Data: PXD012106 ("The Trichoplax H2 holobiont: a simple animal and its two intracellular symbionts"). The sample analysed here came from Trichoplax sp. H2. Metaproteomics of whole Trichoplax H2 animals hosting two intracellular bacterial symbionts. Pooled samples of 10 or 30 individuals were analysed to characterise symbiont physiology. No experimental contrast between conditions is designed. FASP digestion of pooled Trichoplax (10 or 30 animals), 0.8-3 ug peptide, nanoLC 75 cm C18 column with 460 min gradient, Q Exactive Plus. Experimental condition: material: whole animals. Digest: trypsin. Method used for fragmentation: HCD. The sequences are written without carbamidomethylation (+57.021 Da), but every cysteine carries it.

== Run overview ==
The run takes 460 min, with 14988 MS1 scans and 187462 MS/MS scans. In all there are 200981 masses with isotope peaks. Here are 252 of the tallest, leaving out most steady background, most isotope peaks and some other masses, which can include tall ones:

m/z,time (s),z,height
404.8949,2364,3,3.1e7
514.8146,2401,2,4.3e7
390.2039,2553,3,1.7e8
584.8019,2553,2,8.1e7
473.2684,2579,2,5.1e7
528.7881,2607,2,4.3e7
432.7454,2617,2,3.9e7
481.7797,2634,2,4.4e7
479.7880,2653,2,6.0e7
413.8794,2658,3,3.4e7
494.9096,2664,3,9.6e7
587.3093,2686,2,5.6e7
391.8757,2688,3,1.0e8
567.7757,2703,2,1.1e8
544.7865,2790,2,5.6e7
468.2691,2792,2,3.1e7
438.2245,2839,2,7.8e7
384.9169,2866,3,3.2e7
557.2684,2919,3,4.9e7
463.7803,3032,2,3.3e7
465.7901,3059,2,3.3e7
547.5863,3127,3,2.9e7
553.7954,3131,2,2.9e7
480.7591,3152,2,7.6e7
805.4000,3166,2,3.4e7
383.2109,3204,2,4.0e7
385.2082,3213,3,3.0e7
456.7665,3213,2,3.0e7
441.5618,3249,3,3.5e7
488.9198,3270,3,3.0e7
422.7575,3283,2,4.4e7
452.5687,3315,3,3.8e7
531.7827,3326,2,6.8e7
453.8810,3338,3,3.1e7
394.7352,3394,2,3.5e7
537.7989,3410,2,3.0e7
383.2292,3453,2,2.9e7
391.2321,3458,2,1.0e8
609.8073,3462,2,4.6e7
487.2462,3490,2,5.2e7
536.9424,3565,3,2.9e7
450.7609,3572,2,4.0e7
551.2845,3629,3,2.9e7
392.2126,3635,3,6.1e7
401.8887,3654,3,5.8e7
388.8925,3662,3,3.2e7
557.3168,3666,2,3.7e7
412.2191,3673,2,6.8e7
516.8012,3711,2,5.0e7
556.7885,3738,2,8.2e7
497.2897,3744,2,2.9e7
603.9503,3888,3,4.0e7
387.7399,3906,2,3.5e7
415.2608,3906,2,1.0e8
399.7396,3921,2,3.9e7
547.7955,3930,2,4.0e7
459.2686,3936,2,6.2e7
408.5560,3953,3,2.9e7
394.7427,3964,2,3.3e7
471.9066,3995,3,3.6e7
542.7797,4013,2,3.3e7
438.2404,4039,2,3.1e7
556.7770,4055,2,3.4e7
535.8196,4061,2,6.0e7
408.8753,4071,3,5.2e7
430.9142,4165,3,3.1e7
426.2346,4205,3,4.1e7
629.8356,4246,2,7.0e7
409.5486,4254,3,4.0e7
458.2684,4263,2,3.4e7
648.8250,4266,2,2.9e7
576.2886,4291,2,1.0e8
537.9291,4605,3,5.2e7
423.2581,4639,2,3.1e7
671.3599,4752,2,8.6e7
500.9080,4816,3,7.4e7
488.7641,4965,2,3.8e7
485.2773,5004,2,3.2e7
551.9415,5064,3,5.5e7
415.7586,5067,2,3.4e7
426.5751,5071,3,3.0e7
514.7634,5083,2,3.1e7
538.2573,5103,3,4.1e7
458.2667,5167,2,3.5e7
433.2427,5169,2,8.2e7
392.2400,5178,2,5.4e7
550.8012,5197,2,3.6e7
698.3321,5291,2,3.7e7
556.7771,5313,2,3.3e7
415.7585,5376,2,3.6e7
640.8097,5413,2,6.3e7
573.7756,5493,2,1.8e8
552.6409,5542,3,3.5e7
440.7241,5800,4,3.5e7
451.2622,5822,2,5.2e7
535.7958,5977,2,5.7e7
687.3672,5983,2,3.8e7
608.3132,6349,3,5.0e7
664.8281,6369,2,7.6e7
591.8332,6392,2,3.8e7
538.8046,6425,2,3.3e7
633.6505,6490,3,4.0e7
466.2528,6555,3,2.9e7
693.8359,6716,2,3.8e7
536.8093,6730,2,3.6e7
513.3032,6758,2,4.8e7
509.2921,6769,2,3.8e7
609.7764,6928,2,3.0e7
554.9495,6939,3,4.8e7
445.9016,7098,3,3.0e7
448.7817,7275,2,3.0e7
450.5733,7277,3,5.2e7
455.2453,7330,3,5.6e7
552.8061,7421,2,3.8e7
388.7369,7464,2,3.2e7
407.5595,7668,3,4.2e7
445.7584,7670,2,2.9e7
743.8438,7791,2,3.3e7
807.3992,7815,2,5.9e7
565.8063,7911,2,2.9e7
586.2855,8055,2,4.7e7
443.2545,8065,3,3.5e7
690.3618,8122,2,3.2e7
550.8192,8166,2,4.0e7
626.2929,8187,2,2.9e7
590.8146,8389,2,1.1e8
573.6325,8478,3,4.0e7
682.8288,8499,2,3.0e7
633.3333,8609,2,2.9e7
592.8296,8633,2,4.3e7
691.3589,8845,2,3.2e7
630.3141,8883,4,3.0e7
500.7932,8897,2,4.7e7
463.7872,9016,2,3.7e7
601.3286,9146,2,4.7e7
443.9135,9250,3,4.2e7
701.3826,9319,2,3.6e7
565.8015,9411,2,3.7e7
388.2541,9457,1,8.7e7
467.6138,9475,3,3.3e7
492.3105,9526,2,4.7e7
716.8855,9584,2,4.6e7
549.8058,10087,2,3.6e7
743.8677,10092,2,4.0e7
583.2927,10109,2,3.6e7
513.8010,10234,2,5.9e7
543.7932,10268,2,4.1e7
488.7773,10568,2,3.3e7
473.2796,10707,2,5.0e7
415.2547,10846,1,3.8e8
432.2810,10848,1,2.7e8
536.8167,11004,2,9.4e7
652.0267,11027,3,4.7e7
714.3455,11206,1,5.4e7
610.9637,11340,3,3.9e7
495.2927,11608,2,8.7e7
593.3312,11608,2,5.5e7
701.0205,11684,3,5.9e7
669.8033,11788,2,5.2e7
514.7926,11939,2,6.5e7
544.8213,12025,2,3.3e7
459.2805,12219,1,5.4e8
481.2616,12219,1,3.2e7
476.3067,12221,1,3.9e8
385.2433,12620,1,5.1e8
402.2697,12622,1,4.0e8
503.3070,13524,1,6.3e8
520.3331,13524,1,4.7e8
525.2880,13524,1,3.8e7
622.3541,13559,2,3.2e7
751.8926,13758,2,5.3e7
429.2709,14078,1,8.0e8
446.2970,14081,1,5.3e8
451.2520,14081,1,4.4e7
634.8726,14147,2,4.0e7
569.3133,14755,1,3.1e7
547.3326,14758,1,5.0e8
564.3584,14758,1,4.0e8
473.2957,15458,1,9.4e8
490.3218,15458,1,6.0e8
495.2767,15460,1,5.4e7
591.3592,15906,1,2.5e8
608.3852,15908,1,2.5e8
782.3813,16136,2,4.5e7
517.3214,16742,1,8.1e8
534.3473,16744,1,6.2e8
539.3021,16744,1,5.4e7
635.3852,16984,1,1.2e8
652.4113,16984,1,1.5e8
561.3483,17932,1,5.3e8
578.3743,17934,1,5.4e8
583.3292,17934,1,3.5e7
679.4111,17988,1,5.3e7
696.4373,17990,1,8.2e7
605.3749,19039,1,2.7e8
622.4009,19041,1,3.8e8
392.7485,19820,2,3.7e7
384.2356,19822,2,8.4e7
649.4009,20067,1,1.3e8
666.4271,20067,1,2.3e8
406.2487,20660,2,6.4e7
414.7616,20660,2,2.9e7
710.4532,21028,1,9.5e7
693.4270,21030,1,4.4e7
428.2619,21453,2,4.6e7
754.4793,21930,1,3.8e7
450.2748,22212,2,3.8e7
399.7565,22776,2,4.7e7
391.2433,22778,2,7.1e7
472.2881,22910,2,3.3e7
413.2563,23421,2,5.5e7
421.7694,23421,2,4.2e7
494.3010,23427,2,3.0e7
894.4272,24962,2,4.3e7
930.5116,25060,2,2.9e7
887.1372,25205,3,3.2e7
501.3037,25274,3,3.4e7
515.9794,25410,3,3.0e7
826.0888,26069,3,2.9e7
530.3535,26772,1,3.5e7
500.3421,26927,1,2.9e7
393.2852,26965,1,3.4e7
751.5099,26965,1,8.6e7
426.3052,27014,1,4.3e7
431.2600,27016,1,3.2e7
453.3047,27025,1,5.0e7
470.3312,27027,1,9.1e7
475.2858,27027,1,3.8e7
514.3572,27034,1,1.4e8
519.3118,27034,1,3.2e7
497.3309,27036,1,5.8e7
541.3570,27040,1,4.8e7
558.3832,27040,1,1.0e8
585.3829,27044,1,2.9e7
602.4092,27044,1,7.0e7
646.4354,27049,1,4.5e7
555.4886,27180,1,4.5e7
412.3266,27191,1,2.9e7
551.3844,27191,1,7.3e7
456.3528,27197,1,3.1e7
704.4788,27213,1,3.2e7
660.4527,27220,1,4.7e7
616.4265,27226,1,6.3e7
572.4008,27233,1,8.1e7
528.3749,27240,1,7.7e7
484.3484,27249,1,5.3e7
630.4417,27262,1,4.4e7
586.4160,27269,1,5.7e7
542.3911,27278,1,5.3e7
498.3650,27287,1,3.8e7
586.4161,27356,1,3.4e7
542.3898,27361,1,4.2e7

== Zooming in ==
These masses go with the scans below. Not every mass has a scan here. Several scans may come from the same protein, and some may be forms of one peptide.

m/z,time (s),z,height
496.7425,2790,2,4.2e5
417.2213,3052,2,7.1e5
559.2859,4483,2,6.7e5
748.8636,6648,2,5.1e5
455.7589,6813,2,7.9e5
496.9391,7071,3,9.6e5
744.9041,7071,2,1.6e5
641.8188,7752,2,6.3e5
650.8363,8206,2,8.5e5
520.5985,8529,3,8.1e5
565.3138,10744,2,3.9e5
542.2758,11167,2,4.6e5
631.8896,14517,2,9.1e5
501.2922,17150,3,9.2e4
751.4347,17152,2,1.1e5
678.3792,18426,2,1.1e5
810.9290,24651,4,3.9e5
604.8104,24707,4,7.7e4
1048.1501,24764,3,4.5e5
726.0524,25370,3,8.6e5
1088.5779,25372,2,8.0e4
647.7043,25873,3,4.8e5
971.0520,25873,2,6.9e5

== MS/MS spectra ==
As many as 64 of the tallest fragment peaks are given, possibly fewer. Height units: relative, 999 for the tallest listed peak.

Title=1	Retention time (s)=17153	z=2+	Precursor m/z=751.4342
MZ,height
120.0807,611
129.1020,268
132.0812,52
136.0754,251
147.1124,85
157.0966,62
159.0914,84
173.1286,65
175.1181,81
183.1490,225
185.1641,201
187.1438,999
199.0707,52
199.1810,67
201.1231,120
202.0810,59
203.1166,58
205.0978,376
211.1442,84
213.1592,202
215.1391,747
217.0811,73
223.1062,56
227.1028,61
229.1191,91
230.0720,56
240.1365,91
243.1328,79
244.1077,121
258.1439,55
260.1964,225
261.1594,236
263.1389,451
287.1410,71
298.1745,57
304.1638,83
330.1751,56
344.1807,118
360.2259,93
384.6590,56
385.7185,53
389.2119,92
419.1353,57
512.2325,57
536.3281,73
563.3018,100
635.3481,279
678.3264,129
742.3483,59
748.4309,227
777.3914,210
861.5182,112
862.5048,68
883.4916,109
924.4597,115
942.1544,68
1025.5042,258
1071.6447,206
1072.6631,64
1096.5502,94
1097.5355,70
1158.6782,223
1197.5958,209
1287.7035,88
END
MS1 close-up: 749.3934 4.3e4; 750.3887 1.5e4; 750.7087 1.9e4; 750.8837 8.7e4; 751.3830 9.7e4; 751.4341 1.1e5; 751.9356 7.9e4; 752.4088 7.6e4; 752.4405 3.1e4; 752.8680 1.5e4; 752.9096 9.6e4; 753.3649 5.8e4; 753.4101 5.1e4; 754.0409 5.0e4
Candidate: TLESPIIIFVNQK (prob. 0.99)
Interpreted peaks:
147.11,y1
389.21,y3
635.35,y5
748.43,y6
861.52,y7
1071.64,y9
536.33,y9^2
1158.68,y10
215.14,b2
344.18,b3
129.10,y1-18
258.14,y2-17
187.14,a2
298.17,int(SPI)
360.23,int(IFV)
120.08,imm(F)
Looks chimeric with: FGVTATFVDTSDLK, 2+, precursor 750.88. Ions: b2 205.10, y2 260.20, b3 304.16, y5 563.30, y6 678.33, y7 777.39, y8 924.46, y9 1025.50, y10 1096.55, y11 1197.60

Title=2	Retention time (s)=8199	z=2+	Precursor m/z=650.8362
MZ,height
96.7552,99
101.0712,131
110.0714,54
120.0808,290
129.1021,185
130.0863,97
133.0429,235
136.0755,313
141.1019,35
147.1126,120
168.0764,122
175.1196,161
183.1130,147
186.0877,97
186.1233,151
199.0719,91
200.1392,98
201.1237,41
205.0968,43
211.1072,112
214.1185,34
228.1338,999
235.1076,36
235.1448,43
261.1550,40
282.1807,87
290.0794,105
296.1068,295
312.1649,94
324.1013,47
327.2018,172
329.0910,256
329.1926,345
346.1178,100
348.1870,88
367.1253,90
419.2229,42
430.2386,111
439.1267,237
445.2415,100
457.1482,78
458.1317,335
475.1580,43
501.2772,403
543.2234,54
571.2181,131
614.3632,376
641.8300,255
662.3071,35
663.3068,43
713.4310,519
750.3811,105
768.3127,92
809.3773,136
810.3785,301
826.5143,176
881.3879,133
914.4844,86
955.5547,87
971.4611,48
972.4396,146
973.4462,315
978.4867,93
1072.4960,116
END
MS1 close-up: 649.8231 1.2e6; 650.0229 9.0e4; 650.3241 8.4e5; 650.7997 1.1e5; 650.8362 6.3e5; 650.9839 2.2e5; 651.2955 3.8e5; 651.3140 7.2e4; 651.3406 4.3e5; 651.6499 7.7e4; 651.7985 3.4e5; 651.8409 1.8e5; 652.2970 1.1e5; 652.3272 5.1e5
Candidate: QGCEIVIATPGR (prob. 0.99)
Interpreted peaks:
175.12,y1
329.19,y3
430.24,y4
501.28,y5
614.36,y6
713.43,y7
826.51,y8
955.55,y9
186.09,b2
346.12,b3
475.16,b4
312.16,y3-17
168.08,b2-18
329.09,b3-17
457.15,b4-18
458.13,b4-17
571.22,b5-17
101.07,a1
641.83,precursor-18^2
133.04,imm(C(cam))
Looks chimeric with: INVYFNEASGGK, 2+, precursor 649.82. Ions: y1 147.11, b2 228.13, y3 261.16, b3 327.20, y4 348.19, y5 419.22, y7 662.31, y8 809.38, y9 972.44

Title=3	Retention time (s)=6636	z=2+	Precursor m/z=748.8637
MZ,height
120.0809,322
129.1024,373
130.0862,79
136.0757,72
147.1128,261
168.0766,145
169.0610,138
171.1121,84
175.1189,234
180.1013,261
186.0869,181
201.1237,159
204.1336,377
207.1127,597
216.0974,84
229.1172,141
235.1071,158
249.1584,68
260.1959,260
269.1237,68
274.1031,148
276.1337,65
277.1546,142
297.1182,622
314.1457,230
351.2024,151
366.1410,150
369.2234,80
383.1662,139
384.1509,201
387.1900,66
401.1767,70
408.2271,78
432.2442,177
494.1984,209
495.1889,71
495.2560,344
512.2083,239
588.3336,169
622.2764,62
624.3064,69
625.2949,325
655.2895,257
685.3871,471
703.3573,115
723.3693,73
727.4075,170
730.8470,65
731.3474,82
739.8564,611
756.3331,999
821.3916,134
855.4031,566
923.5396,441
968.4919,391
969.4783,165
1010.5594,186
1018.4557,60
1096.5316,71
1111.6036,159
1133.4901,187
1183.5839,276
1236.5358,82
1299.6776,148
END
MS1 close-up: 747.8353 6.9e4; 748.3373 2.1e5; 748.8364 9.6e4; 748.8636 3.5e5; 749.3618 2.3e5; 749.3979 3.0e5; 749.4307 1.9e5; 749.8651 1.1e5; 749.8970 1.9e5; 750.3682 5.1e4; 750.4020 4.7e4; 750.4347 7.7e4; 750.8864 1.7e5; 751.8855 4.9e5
Candidate: QGQSQLVTCSGFGK (prob. 0.99)
Interpreted peaks:
147.11,y1
204.13,y2
351.20,y3
408.23,y4
495.26,y5
655.29,y6
756.33,y7
855.40,y8
968.49,y9
1096.53,y10
1183.58,y11
186.09,b2
314.15,b3
401.18,b4
129.10,y1-18
130.09,y1-17
168.08,b2-18
169.06,b2-17
297.12,b3-17
383.17,b4-18
384.15,b4-17
512.21,b5-17
624.31,b6-18
625.29,b6-17
723.37,b7-18
739.86,precursor-18^2
201.12,int(VT)
216.10,int(QS)
120.08,imm(F)

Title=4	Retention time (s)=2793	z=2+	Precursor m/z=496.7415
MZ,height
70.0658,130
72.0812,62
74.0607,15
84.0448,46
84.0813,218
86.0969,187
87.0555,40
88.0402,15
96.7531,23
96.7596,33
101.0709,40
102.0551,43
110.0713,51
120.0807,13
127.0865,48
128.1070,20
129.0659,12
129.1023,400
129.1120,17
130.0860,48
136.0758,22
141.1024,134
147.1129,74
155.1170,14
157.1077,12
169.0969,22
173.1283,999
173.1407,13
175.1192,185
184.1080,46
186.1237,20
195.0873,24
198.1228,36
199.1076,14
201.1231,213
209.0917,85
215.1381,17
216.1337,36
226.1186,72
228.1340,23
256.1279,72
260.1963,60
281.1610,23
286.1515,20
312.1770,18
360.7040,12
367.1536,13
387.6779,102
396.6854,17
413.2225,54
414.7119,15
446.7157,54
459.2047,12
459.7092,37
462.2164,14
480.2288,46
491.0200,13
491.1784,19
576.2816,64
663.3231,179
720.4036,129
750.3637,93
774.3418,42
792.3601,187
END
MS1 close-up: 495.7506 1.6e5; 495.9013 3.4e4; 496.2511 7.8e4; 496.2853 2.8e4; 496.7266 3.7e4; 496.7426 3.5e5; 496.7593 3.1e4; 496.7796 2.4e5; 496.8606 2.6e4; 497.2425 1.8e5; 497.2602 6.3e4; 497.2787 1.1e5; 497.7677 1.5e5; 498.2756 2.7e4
Candidate: SIESYTHR (prob. 0.99)
Interpreted peaks:
175.12,y1
312.18,y2
413.22,y3
576.28,y4
663.32,y5
792.36,y6
396.69,y6^2
201.12,b2
157.11,y1-18
774.34,y6-18
387.68,y6-18^2
173.13,a2
74.06,imm(T)
84.04,imm(E-18)
86.10,imm(L/I)
102.06,imm(E)
110.07,imm(H)
129.11,imm(R)
136.08,imm(Y)

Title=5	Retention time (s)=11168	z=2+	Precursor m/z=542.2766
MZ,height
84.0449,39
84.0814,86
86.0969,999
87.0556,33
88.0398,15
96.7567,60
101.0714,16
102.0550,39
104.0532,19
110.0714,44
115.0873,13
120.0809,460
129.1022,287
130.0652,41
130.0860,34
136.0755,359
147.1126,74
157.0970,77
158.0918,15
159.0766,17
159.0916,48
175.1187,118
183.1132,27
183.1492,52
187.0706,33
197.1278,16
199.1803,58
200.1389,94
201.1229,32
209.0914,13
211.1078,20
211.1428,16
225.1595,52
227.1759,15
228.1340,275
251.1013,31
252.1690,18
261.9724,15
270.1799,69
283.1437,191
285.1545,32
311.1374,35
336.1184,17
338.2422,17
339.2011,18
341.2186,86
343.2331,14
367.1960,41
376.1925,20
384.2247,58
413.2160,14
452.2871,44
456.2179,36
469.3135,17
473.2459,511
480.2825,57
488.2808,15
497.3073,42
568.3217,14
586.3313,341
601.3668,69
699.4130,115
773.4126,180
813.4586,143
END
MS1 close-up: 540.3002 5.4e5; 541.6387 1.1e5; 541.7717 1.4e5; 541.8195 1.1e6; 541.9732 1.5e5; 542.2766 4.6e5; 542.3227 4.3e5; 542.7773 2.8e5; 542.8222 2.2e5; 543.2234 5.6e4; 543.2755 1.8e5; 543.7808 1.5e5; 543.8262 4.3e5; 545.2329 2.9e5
Candidate: FYGDLLAER (prob. 0.98)
Interpreted peaks:
175.12,y1
488.28,y4
601.37,y5
773.41,y7
311.14,b2
158.09,y1-17
283.14,a2
199.18,int(LL-28)
227.18,int(LL)
336.12,int(YGD)
84.04,imm(E-18)
86.10,imm(L/I)
88.04,imm(D)
102.06,imm(E)
120.08,imm(F)
136.08,imm(Y)
Looks chimeric with: GVINILPGSGR, 2+, precursor 541.82. Ions: b2 157.10, b3 270.18, y4 376.19, b4 384.22, y5 473.25, b5 497.31, y6 586.33, y7 699.41, y8 813.46

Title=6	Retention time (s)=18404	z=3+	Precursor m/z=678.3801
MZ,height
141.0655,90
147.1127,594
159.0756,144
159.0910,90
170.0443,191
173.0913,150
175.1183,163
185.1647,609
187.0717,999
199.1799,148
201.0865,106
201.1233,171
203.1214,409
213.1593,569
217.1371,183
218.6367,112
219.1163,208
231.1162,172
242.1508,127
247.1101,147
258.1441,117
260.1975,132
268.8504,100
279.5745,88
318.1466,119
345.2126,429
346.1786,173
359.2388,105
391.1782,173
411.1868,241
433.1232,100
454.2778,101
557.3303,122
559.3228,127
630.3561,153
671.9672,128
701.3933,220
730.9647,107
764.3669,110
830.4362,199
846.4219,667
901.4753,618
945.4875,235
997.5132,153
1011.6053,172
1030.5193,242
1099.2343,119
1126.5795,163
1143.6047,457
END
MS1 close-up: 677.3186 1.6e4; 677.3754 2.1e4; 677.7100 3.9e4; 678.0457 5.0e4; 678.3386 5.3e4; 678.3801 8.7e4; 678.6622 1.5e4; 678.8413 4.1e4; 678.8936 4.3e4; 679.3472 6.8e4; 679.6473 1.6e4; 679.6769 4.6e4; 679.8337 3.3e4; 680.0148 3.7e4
Candidate: unassigned

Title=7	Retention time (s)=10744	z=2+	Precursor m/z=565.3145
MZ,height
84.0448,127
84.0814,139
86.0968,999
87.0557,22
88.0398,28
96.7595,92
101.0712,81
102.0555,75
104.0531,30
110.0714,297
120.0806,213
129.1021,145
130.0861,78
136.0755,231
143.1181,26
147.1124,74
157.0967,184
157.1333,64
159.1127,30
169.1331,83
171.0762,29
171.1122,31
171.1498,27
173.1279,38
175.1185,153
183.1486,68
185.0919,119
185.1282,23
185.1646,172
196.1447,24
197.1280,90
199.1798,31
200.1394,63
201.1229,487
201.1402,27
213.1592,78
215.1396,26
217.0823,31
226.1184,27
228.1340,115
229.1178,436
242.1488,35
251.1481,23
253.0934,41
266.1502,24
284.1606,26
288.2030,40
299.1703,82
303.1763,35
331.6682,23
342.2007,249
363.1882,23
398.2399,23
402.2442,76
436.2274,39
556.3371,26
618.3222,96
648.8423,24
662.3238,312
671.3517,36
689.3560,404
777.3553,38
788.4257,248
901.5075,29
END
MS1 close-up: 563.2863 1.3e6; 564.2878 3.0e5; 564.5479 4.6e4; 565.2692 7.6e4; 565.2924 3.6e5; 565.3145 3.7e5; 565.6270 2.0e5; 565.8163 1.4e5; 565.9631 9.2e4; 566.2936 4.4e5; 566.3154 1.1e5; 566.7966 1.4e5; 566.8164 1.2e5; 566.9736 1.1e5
Candidate: DILVATDVAGR (prob. 0.99)
Interpreted peaks:
175.12,y1
303.18,y3
402.24,y4
618.32,y6
689.36,y7
788.43,y8
901.51,y9
229.12,b2
342.20,b3
671.35,y7-18
88.04,a1
201.12,a2
143.12,int(VA-28)
171.11,int(VA)
185.16,int(LV-28)
213.16,int(LV)
217.08,int(TD)
228.13,int(VAG)
86.10,imm(L/I)
Looks chimeric with: SPVNLAVVHDPEGFGR, 3+, precursor 565.29. Ions: b2 185.09, b3 284.16, y4 436.23, y6 662.32, y7 777.36

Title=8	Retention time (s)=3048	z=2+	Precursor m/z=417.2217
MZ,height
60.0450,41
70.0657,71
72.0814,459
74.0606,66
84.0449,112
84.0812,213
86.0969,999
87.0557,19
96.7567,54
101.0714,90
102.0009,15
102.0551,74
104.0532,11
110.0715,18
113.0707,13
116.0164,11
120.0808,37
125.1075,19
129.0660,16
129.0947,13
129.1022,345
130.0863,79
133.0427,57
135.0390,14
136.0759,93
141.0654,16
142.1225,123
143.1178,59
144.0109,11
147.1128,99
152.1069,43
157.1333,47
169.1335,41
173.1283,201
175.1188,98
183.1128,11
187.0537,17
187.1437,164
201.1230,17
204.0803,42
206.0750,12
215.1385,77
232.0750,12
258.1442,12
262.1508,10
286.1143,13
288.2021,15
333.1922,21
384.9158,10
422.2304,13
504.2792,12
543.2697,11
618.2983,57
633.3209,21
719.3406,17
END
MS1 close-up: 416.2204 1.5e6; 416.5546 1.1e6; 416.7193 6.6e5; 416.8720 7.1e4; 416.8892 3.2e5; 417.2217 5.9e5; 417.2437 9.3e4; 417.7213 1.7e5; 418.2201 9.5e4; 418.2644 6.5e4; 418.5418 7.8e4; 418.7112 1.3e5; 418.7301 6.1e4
Candidate: no peptide assigned

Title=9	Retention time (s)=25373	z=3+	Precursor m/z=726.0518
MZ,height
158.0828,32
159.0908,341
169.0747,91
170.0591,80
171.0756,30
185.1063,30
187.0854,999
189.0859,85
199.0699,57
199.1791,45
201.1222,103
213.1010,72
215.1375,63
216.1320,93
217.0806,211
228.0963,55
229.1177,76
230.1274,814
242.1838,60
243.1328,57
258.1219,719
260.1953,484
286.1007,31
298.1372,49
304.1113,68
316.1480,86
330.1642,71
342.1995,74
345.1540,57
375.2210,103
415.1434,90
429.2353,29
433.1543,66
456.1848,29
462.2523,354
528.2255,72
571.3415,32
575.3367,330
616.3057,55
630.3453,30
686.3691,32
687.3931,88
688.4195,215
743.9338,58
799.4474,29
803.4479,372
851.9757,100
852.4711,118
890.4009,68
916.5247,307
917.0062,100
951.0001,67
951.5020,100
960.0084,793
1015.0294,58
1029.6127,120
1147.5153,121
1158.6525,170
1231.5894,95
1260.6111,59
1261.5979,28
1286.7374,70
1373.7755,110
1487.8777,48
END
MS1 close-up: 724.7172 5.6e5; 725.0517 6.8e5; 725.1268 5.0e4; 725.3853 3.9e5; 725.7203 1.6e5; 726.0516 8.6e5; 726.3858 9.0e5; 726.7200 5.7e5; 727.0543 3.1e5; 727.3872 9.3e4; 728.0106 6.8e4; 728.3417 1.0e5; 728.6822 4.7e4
Candidate: AWSESELSKELLDIISDLK (prob. 0.99)
Interpreted peaks:
260.20,y2
375.22,y3
462.25,y4
575.34,y5
688.42,y6
803.45,y7
916.52,y8
1029.61,y9
1158.65,y10
1286.74,y11
1373.78,y12
687.39,y12^2
743.93,y13^2
851.98,y15^2
960.01,y17^2
258.12,b2
345.15,b3
1147.52,b10
1260.61,b11
242.18,y2-18
799.45,y14-18^2
951.00,y17-18^2
951.50,y17-17^2
456.18,b4-18
230.13,a2
189.09,int(SE-28)
199.07,int(SE-18)
201.12,int(LS)
215.14,int(EL-28)
216.13,int(SK)
217.08,int(SE)
229.12,int(LD)
243.13,int(EL)
286.10,int(SES-18)
298.14,int(ISD-18)
304.11,int(SES)
316.15,int(ISD)
330.16,int(SEL)
342.20,int(LLD)
433.15,int(SESE)
159.09,imm(W)
852.47,y15^2 13C

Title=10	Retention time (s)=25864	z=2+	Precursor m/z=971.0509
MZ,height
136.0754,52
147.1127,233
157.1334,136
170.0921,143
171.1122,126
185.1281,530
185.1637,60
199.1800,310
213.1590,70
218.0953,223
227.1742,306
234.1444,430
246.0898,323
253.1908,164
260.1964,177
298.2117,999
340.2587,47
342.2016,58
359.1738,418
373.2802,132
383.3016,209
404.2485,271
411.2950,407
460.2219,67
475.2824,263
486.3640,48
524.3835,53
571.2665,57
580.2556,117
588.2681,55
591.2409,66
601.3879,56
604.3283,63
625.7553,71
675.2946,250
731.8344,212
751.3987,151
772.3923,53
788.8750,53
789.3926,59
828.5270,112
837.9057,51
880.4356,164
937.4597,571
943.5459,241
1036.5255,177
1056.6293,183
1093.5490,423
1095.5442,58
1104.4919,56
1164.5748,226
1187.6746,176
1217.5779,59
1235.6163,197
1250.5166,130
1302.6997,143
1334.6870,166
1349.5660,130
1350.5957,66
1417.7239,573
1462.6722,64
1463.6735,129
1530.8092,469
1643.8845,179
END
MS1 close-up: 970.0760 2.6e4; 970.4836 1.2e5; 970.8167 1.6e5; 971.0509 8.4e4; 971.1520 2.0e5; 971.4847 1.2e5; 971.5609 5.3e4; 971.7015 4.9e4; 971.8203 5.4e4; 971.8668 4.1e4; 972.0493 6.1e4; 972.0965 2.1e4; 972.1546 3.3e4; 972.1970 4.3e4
Candidate: IAIIIDDMIDNLDLLLK (prob. 0.99)
Interpreted peaks:
147.11,y1
260.20,y2
373.28,y3
486.36,y4
601.39,y5
943.55,y8
1056.63,y9
1187.67,y10
1302.70,y11
1417.72,y12
1530.81,y13
1643.88,y14
185.13,b2
298.21,b3
411.30,b4
524.38,b5
157.13,a2
383.30,a4
340.26,int(III)
342.20,int(IID)

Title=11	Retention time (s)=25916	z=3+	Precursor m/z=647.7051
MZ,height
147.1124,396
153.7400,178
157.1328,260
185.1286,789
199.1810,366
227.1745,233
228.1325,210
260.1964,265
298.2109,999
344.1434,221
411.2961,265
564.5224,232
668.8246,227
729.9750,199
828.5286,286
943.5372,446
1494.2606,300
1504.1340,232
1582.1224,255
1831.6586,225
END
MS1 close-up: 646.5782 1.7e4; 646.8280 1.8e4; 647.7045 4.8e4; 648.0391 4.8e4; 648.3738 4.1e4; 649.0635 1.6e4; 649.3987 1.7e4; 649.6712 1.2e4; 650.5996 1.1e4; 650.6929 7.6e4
Same neutral mass as scan 10, in a different charge state. Recurring here: scan 10's b2, b3, b4, y1, y2 and y8.
Candidate: IAIIIDDMIDNLDLLLK (prob. 0.90)
Interpreted peaks:
147.11,y1
260.20,y2
828.53,y7
943.54,y8
185.13,b2
298.21,b3
411.30,b4
157.13,a2
199.18,int(II-28)
227.17,int(II)
228.13,int(NL)
344.14,int(IDD)

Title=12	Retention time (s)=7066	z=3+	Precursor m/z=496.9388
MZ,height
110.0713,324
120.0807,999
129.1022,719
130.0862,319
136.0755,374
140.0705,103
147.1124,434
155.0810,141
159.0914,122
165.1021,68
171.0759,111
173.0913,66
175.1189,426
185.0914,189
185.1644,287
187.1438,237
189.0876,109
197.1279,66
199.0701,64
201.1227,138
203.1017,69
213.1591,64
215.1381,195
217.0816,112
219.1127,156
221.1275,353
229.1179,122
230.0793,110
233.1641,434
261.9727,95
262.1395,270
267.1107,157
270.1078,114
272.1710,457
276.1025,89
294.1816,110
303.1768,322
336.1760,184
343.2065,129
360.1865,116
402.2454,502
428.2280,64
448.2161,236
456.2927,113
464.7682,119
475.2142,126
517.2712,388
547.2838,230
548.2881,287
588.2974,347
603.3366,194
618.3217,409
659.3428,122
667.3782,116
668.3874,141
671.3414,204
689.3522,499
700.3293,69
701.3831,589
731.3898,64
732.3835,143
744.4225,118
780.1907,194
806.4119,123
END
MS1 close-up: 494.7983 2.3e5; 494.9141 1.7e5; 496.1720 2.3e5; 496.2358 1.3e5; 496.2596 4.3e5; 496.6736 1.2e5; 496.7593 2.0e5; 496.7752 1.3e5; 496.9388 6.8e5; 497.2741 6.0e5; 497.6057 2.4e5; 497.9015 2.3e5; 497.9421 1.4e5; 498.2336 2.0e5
Against scan 7, this peptide measures about 359.18 Da heavier. Shared peaks include that scan's y1, y3, y4, y6 and y7. Moved by the same mass: scan 7's b2 to 588.30 (b6 here), b3 to 701.38 (b7 here).
Candidate: SGSKDILVATDVAGR (prob. 0.99)
Interpreted peaks:
175.12,y1
303.18,y3
402.25,y4
517.27,y5
618.32,y6
689.35,y7
360.19,b4
475.21,b5
588.30,b6
701.38,b7
671.34,y7-18
336.18,y7-18^2

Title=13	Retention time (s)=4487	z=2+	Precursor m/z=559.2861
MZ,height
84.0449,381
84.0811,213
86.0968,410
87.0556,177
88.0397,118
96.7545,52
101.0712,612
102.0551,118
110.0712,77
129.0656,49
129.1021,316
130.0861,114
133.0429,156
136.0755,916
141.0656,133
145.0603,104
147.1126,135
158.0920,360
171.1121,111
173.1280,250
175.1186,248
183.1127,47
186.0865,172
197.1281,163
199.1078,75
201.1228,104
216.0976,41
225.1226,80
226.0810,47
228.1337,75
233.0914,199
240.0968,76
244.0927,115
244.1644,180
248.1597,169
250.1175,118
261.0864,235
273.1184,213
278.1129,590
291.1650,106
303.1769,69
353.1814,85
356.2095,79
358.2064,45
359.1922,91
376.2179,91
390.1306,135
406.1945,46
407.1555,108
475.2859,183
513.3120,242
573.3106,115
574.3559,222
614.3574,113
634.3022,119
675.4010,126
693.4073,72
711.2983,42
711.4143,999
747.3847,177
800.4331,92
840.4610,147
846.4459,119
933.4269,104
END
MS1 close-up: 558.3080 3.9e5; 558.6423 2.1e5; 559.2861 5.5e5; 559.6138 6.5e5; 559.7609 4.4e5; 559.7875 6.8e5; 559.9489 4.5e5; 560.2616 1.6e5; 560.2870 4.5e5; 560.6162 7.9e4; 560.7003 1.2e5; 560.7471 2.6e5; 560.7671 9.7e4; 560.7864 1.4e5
Candidate: YNEPTPIQR (prob. 0.99)
Interpreted peaks:
175.12,y1
303.18,y2
513.31,y4
614.36,y5
711.41,y6
356.21,y6^2
840.46,y7
278.11,b2
407.16,b3
158.09,y1-17
693.41,y6-18
261.09,b2-17
390.13,b3-17
250.12,a2
171.11,int(PT-28)
199.11,int(PT)
216.10,int(NE-28)
226.08,int(NE-18)
244.09,int(NE)
84.04,imm(E-18)
86.10,imm(L/I)
87.06,imm(N)
101.07,imm(Q)
102.06,imm(E)
136.08,imm(Y)
Looks chimeric with: QLQQETNCTVVQTK, 3+, precursor 559.61. Ions: y1 147.11, y2 248.16, y3 376.22, y4 475.29, y5 574.36, y6 675.40

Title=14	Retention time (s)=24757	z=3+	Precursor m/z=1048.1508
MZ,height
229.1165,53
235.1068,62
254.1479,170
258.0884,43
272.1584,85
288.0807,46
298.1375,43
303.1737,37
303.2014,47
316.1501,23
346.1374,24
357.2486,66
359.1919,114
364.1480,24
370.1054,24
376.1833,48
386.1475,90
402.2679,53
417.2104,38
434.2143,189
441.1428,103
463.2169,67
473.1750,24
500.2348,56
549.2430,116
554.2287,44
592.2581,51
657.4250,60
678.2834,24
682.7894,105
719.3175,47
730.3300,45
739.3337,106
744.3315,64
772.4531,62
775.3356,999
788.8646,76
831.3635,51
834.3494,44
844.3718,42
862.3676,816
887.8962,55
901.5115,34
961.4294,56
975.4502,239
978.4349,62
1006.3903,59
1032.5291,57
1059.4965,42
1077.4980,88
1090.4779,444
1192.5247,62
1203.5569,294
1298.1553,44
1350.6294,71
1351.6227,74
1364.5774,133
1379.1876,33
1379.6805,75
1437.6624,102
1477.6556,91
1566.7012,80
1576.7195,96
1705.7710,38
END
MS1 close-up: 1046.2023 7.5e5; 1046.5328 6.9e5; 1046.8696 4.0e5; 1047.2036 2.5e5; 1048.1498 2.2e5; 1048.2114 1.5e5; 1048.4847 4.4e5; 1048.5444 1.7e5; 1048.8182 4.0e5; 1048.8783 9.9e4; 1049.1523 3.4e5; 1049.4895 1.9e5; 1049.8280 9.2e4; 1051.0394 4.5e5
Candidate: KTEPCQSFVDGDLVESFLDLSPEDMQR (prob. 0.99)
Interpreted peaks:
303.17,y2
434.21,y3
549.24,y4
678.28,y5
775.34,y6
862.37,y7
975.45,y8
1090.48,y9
1203.56,y10
1350.63,y11
1437.66,y12
1566.70,y13
359.19,b3
744.33,b6
831.36,b7
978.43,b8
1077.50,b9
1192.52,b10
1364.58,b12
682.79,b12^2
1477.66,b13
739.33,b13^2
1576.72,b14
788.86,b14^2
1705.77,b15
1059.50,b9-18
730.33,b13-18^2
887.90,b16-18^2
961.43,b17-18^2
229.12,int(DL)
235.11,int(SF)
258.09,int(PC)
288.08,int(DGD)
298.14,int(VES-18)
316.15,int(VES)
346.14,int(ESF-18)
364.15,int(ESF)
376.18,int(FLD)
386.15,int(PCQ)
463.22,int(VESF)
719.32,int(PCQSFV)
1351.62,y11 13C
Looks chimeric with: LSAIYGGTYMLDKPIEELVM[Oxidation]ENGVVVGVK, 3+, precursor 1047.55. Ions: b3 272.16, y3 303.20, y4 402.27, y7 657.43

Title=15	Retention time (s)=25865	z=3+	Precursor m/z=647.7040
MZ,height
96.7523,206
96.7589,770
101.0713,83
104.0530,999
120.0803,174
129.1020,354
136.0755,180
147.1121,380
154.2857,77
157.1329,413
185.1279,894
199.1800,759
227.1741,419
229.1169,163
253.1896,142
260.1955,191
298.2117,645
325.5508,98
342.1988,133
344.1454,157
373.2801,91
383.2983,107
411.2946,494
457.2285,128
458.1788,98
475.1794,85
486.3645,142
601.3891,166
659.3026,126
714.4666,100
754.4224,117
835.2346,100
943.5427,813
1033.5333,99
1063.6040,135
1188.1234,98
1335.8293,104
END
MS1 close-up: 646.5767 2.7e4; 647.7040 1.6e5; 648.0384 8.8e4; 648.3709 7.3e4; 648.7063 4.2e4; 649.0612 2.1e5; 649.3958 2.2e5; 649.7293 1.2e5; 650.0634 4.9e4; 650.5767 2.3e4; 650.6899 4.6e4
The same neutral mass as scan 10, in a different charge state and at about the same time. The peaks in common include scan 10's b3, b4, y1, y2, y3, y4, y5 and y8.
Candidate: IAIIIDDMIDNLDLLLK (prob. 0.99)
Interpreted peaks:
147.11,y1
260.20,y2
373.28,y3
486.36,y4
601.39,y5
714.47,y6
943.54,y8
185.13,b2
298.21,b3
411.29,b4
754.42,b7
129.10,y1-18
157.13,a2
383.30,a4
199.18,int(II-28)
227.17,int(II)
229.12,int(ID)
342.20,int(IID)
344.15,int(IDD)
457.23,int(IIDD)
104.05,imm(M)

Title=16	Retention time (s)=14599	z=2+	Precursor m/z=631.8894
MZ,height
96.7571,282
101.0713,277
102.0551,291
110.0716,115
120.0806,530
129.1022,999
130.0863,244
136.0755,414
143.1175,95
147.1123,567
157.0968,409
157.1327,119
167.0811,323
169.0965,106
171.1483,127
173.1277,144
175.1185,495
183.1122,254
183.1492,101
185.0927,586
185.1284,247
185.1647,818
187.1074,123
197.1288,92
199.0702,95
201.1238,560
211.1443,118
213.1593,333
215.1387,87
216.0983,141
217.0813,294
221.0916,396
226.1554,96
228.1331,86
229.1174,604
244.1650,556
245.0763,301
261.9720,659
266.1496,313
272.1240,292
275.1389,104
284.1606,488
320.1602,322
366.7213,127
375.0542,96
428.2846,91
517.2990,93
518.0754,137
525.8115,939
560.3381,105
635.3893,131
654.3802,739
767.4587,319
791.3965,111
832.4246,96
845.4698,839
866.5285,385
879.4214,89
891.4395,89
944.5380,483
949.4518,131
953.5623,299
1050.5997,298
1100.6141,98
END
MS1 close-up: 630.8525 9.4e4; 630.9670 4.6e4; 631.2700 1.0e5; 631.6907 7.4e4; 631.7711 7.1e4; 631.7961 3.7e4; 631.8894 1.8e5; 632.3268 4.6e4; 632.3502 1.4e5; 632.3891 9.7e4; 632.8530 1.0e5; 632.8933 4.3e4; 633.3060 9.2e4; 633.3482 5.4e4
Candidate: VLPSVLPEIAPK (prob. 0.99)
Interpreted peaks:
147.11,y1
244.17,y2
428.28,y4
654.38,y6
767.46,y7
866.53,y8
953.56,y9
525.81,y10^2
213.16,b2
129.10,y1-18
130.09,y1-17
226.16,y2-18
517.30,y10-17^2
185.16,a2
266.15,int(PSV-18)
284.16,int(PSV)
102.06,imm(E)

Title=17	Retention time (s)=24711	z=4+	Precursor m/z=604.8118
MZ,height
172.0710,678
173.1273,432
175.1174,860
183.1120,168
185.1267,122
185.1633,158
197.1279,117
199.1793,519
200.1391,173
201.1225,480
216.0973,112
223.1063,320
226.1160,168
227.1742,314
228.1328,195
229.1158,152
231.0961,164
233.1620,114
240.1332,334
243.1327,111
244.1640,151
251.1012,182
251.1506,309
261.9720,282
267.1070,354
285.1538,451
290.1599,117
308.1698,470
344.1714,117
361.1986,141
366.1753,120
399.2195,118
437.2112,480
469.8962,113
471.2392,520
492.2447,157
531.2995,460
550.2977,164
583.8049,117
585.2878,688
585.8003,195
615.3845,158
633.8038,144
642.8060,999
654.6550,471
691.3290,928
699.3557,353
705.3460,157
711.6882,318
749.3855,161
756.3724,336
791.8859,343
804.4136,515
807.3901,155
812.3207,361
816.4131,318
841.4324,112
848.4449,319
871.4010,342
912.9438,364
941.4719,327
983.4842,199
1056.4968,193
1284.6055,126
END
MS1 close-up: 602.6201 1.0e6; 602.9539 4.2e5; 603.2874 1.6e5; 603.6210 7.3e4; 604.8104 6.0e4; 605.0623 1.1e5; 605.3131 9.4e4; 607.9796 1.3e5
Candidate: NGIGIHELANIDLDHICGIWR (prob. 0.99)
Interpreted peaks:
175.12,y1
361.20,y2
531.30,y4
691.33,y5
804.41,y6
941.47,y7
471.24,y7^2
1056.50,y8
585.29,y9^2
1284.61,y10
642.81,y10^2
756.37,y12^2
791.89,y13^2
912.94,y15^2
654.66,y16^3
172.07,b2
285.15,b3
344.17,y2-17
633.80,y10-18^2
185.13,int(LA)
200.14,int(NI-28)
201.12,int(ID-28)
228.13,int(NI)
229.12,int(ID)
243.13,int(EL)
251.15,int(IH)
267.11,int(HE)
308.17,int(GIH)
366.18,int(LDH)
437.21,int(GIHE)

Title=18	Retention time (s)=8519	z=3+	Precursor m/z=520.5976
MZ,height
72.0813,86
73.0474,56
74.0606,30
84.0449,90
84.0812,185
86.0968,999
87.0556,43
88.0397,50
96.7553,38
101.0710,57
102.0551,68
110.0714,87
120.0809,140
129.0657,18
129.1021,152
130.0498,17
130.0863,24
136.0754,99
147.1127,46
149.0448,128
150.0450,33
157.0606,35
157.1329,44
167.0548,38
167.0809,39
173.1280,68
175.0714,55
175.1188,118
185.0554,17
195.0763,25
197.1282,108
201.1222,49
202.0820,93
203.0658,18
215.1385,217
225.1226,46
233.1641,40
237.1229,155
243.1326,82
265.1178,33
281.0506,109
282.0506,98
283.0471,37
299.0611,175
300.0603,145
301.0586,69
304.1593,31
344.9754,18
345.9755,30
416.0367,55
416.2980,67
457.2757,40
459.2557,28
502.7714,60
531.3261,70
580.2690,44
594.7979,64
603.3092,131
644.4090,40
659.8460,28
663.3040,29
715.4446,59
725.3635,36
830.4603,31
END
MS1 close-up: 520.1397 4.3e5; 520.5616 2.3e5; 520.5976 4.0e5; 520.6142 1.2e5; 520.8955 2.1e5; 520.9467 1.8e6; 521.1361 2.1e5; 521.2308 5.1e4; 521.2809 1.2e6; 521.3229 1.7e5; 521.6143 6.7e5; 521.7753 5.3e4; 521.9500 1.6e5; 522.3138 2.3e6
Candidate: no reliable match

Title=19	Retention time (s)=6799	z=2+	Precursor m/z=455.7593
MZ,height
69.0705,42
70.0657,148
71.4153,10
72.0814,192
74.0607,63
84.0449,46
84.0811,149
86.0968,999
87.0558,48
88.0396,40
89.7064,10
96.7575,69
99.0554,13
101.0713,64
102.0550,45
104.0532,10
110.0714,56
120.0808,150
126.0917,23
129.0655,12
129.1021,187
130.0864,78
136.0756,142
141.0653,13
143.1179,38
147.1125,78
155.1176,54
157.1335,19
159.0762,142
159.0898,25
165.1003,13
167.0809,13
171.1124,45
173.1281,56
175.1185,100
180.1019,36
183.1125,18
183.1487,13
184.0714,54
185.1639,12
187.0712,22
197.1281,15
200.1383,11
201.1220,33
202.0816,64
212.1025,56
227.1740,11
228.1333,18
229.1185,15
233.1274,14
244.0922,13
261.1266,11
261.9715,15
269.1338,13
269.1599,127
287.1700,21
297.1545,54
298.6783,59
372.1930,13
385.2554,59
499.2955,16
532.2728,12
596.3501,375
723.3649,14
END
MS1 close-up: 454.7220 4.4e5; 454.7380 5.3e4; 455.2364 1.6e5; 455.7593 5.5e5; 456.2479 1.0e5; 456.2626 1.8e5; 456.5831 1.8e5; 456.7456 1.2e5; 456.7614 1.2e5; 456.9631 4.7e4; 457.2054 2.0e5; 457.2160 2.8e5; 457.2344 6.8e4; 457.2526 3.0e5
Candidate: GGSIPNPLR (prob. 0.99)
Interpreted peaks:
175.12,y1
385.26,y3
499.30,y4
596.35,y5
298.68,y5^2
202.08,b3
184.07,b3-18
297.15,b4-18
87.06,a2
173.13,int(SI-28)
183.11,int(SI-18)
201.12,int(SI)
212.10,int(PN)
70.07,imm(P)
86.10,imm(L/I)

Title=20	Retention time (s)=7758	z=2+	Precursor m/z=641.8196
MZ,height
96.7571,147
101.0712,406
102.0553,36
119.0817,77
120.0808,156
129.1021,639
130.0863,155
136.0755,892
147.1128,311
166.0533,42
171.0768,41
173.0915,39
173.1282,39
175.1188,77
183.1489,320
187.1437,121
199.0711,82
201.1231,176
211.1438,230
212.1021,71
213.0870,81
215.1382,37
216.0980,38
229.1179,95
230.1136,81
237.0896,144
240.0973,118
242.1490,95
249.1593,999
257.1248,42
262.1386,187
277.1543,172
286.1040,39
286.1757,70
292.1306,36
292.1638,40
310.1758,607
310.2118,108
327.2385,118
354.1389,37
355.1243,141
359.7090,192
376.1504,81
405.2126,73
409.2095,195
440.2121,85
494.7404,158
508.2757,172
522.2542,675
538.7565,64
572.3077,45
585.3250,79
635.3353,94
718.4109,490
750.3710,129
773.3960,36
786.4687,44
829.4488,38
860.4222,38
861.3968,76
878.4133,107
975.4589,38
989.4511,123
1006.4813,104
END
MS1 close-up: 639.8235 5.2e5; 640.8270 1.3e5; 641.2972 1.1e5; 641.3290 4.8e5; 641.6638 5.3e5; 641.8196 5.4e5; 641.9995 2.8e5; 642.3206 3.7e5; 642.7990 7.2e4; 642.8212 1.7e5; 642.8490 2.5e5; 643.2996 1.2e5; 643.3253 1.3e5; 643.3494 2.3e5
Candidate: YIQQDIPDYK (prob. 0.99)
Interpreted peaks:
147.11,y1
310.18,y2
522.25,y4
635.34,y5
750.37,y6
1006.48,y8
277.15,b2
405.21,b3
129.10,y1-18
130.09,y1-17
292.16,y2-18
861.40,y7-17
989.45,y8-17
494.74,y8-18^2
249.16,a2
183.15,int(IP-28)
201.12,int(DI-28)
211.14,int(IP)
213.09,int(PD)
229.12,int(DI)
242.15,int(IQ)
257.12,int(QQ)
376.15,int(PDY)
101.07,imm(Q)
136.08,imm(Y)

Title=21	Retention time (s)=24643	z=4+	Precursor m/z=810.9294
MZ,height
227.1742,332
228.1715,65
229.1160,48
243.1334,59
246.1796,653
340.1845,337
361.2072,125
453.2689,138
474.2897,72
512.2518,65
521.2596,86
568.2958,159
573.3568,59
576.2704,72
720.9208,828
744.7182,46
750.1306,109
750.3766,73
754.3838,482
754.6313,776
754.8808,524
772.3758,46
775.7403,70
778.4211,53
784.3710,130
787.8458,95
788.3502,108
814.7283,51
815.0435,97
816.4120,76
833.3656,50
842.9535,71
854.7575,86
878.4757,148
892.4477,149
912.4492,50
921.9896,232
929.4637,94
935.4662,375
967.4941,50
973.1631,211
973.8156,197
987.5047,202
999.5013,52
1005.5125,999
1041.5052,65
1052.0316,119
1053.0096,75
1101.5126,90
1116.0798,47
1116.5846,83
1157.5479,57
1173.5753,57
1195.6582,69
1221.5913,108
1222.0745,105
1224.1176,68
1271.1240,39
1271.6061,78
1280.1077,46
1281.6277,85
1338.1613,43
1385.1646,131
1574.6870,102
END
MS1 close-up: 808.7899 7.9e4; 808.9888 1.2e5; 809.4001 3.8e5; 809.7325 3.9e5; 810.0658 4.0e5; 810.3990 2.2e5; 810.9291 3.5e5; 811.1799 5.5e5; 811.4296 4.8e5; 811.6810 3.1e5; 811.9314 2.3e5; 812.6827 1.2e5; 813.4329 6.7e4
Candidate: LIPLELDTDKEMSAEDVRLEELQVLDVK (prob. 0.99)
Interpreted peaks:
246.18,y2
361.21,y3
474.29,y4
573.36,y5
720.92,y12^2
842.95,y14^2
878.48,y15^2
921.99,y16^2
987.50,y17^2
1052.03,y18^2
1116.08,y19^2
1173.58,y20^2
1224.12,y21^2
816.41,y21^3
1281.63,y22^2
854.76,y22^3
1338.16,y23^2
892.45,y23^3
935.47,y24^3
973.16,y25^3
1005.51,y26^3
754.38,y26^4
227.17,b2
228.17,y2-18
229.12,int(LD)
243.13,int(LE)
340.18,int(PLE)
453.27,int(IPLE)
568.30,int(PLELD)
754.63,y26^4 13C
754.88,y26^4 13C2
1116.58,y19^2 13C

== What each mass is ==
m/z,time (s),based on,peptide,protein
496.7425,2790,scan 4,SIESYTHR,Probable ATP-dependent RNA helicase DDX23 (B3RQJ1)
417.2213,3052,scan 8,unassigned,-
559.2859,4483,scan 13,YNEPTPIQR,Probable ATP-dependent RNA helicase DDX23 (B3RQJ1)
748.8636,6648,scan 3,QGQSQLVTCSGFGK,DNA damage-binding protein 1 (B3RLC6)
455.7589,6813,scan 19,GGSIPNPLR,Probable ATP-dependent RNA helicase DDX23 (B3RQJ1)
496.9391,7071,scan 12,SGSKDILVATDVAGR,Probable ATP-dependent RNA helicase DDX23 (B3RQJ1)
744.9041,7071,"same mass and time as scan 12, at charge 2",SGSKDILVATDVAGR,Probable ATP-dependent RNA helicase DDX23 (B3RQJ1)
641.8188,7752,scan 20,YIQQDIPDYK,Ribose-phosphate pyrophosphokinase N-terminal domain-containing protein (B3S6Z0)
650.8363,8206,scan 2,QGCEIVIATPGR,Probable ATP-dependent RNA helicase DDX23 (B3RQJ1)
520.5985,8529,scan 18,unassigned,-
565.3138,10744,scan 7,DILVATDVAGR,Probable ATP-dependent RNA helicase DDX23 (B3RQJ1)
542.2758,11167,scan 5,FYGDLLAER,Probable ATP-dependent RNA helicase DDX23 (B3RQJ1)
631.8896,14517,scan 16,VLPSVLPEIAPK,Ribose-phosphate pyrophosphokinase N-terminal domain-containing protein (B3S6Z0)
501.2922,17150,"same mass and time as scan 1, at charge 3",TLESPIIIFVNQK,Probable ATP-dependent RNA helicase DDX23 (B3RQJ1)
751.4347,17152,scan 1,TLESPIIIFVNQK,Probable ATP-dependent RNA helicase DDX23 (B3RQJ1)
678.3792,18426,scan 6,unassigned,-
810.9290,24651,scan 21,LIPLELDTDKEMSAEDVRLEELQVLDVK,DNA damage-binding protein 1 (B3RLC6)
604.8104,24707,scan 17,NGIGIHELANIDLDHICGIWR,DNA damage-binding protein 1 (B3RLC6)
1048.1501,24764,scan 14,KTEPCQSFVDGDLVESFLDLSPEDMQR,DNA damage-binding protein 1 (B3RLC6)
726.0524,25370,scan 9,AWSESELSKELLDIISDLK,Probable ATP-dependent RNA helicase DDX23 (B3RQJ1)
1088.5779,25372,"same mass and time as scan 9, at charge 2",AWSESELSKELLDIISDLK,Probable ATP-dependent RNA helicase DDX23 (B3RQJ1)
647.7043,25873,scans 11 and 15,IAIIIDDMIDNLDLLLK,Ribose-phosphate pyrophosphokinase N-terminal domain-containing protein (B3S6Z0)
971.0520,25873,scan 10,IAIIIDDMIDNLDLLLK,Ribose-phosphate pyrophosphokinase N-terminal domain-containing protein (B3S6Z0)

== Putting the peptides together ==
- Scans 1, 2, 4, 5, 7, 9, 12, 13 and 19: 9 peptides of Probable ATP-dependent RNA helicase DDX23 (TRIADDRAFT_50105, B3RQJ1, Trichoplax adhaerens). These scans cover residues 221-229, 285-321, 419-430, 563-575, 613-627 and 645-652 of its 722 residues.
- Scans 3, 14, 17 and 21: 4 peptides of DNA damage-binding protein 1 (TRIADDRAFT_18324, B3RLC6, Trichoplax adhaerens). These scans cover residues 140-167, 369-382, 391-411 and 1076-1102 of its 1134 residues.
- Scans 10, 11, 15, 16 and 20: 3 peptides of Ribose-phosphate pyrophosphokinase N-terminal domain-containing protein (TRIADDRAFT_50794, B3S6Z0, Trichoplax adhaerens). These scans cover residues 150-159, 217-228 and 243-259 of its 346 residues.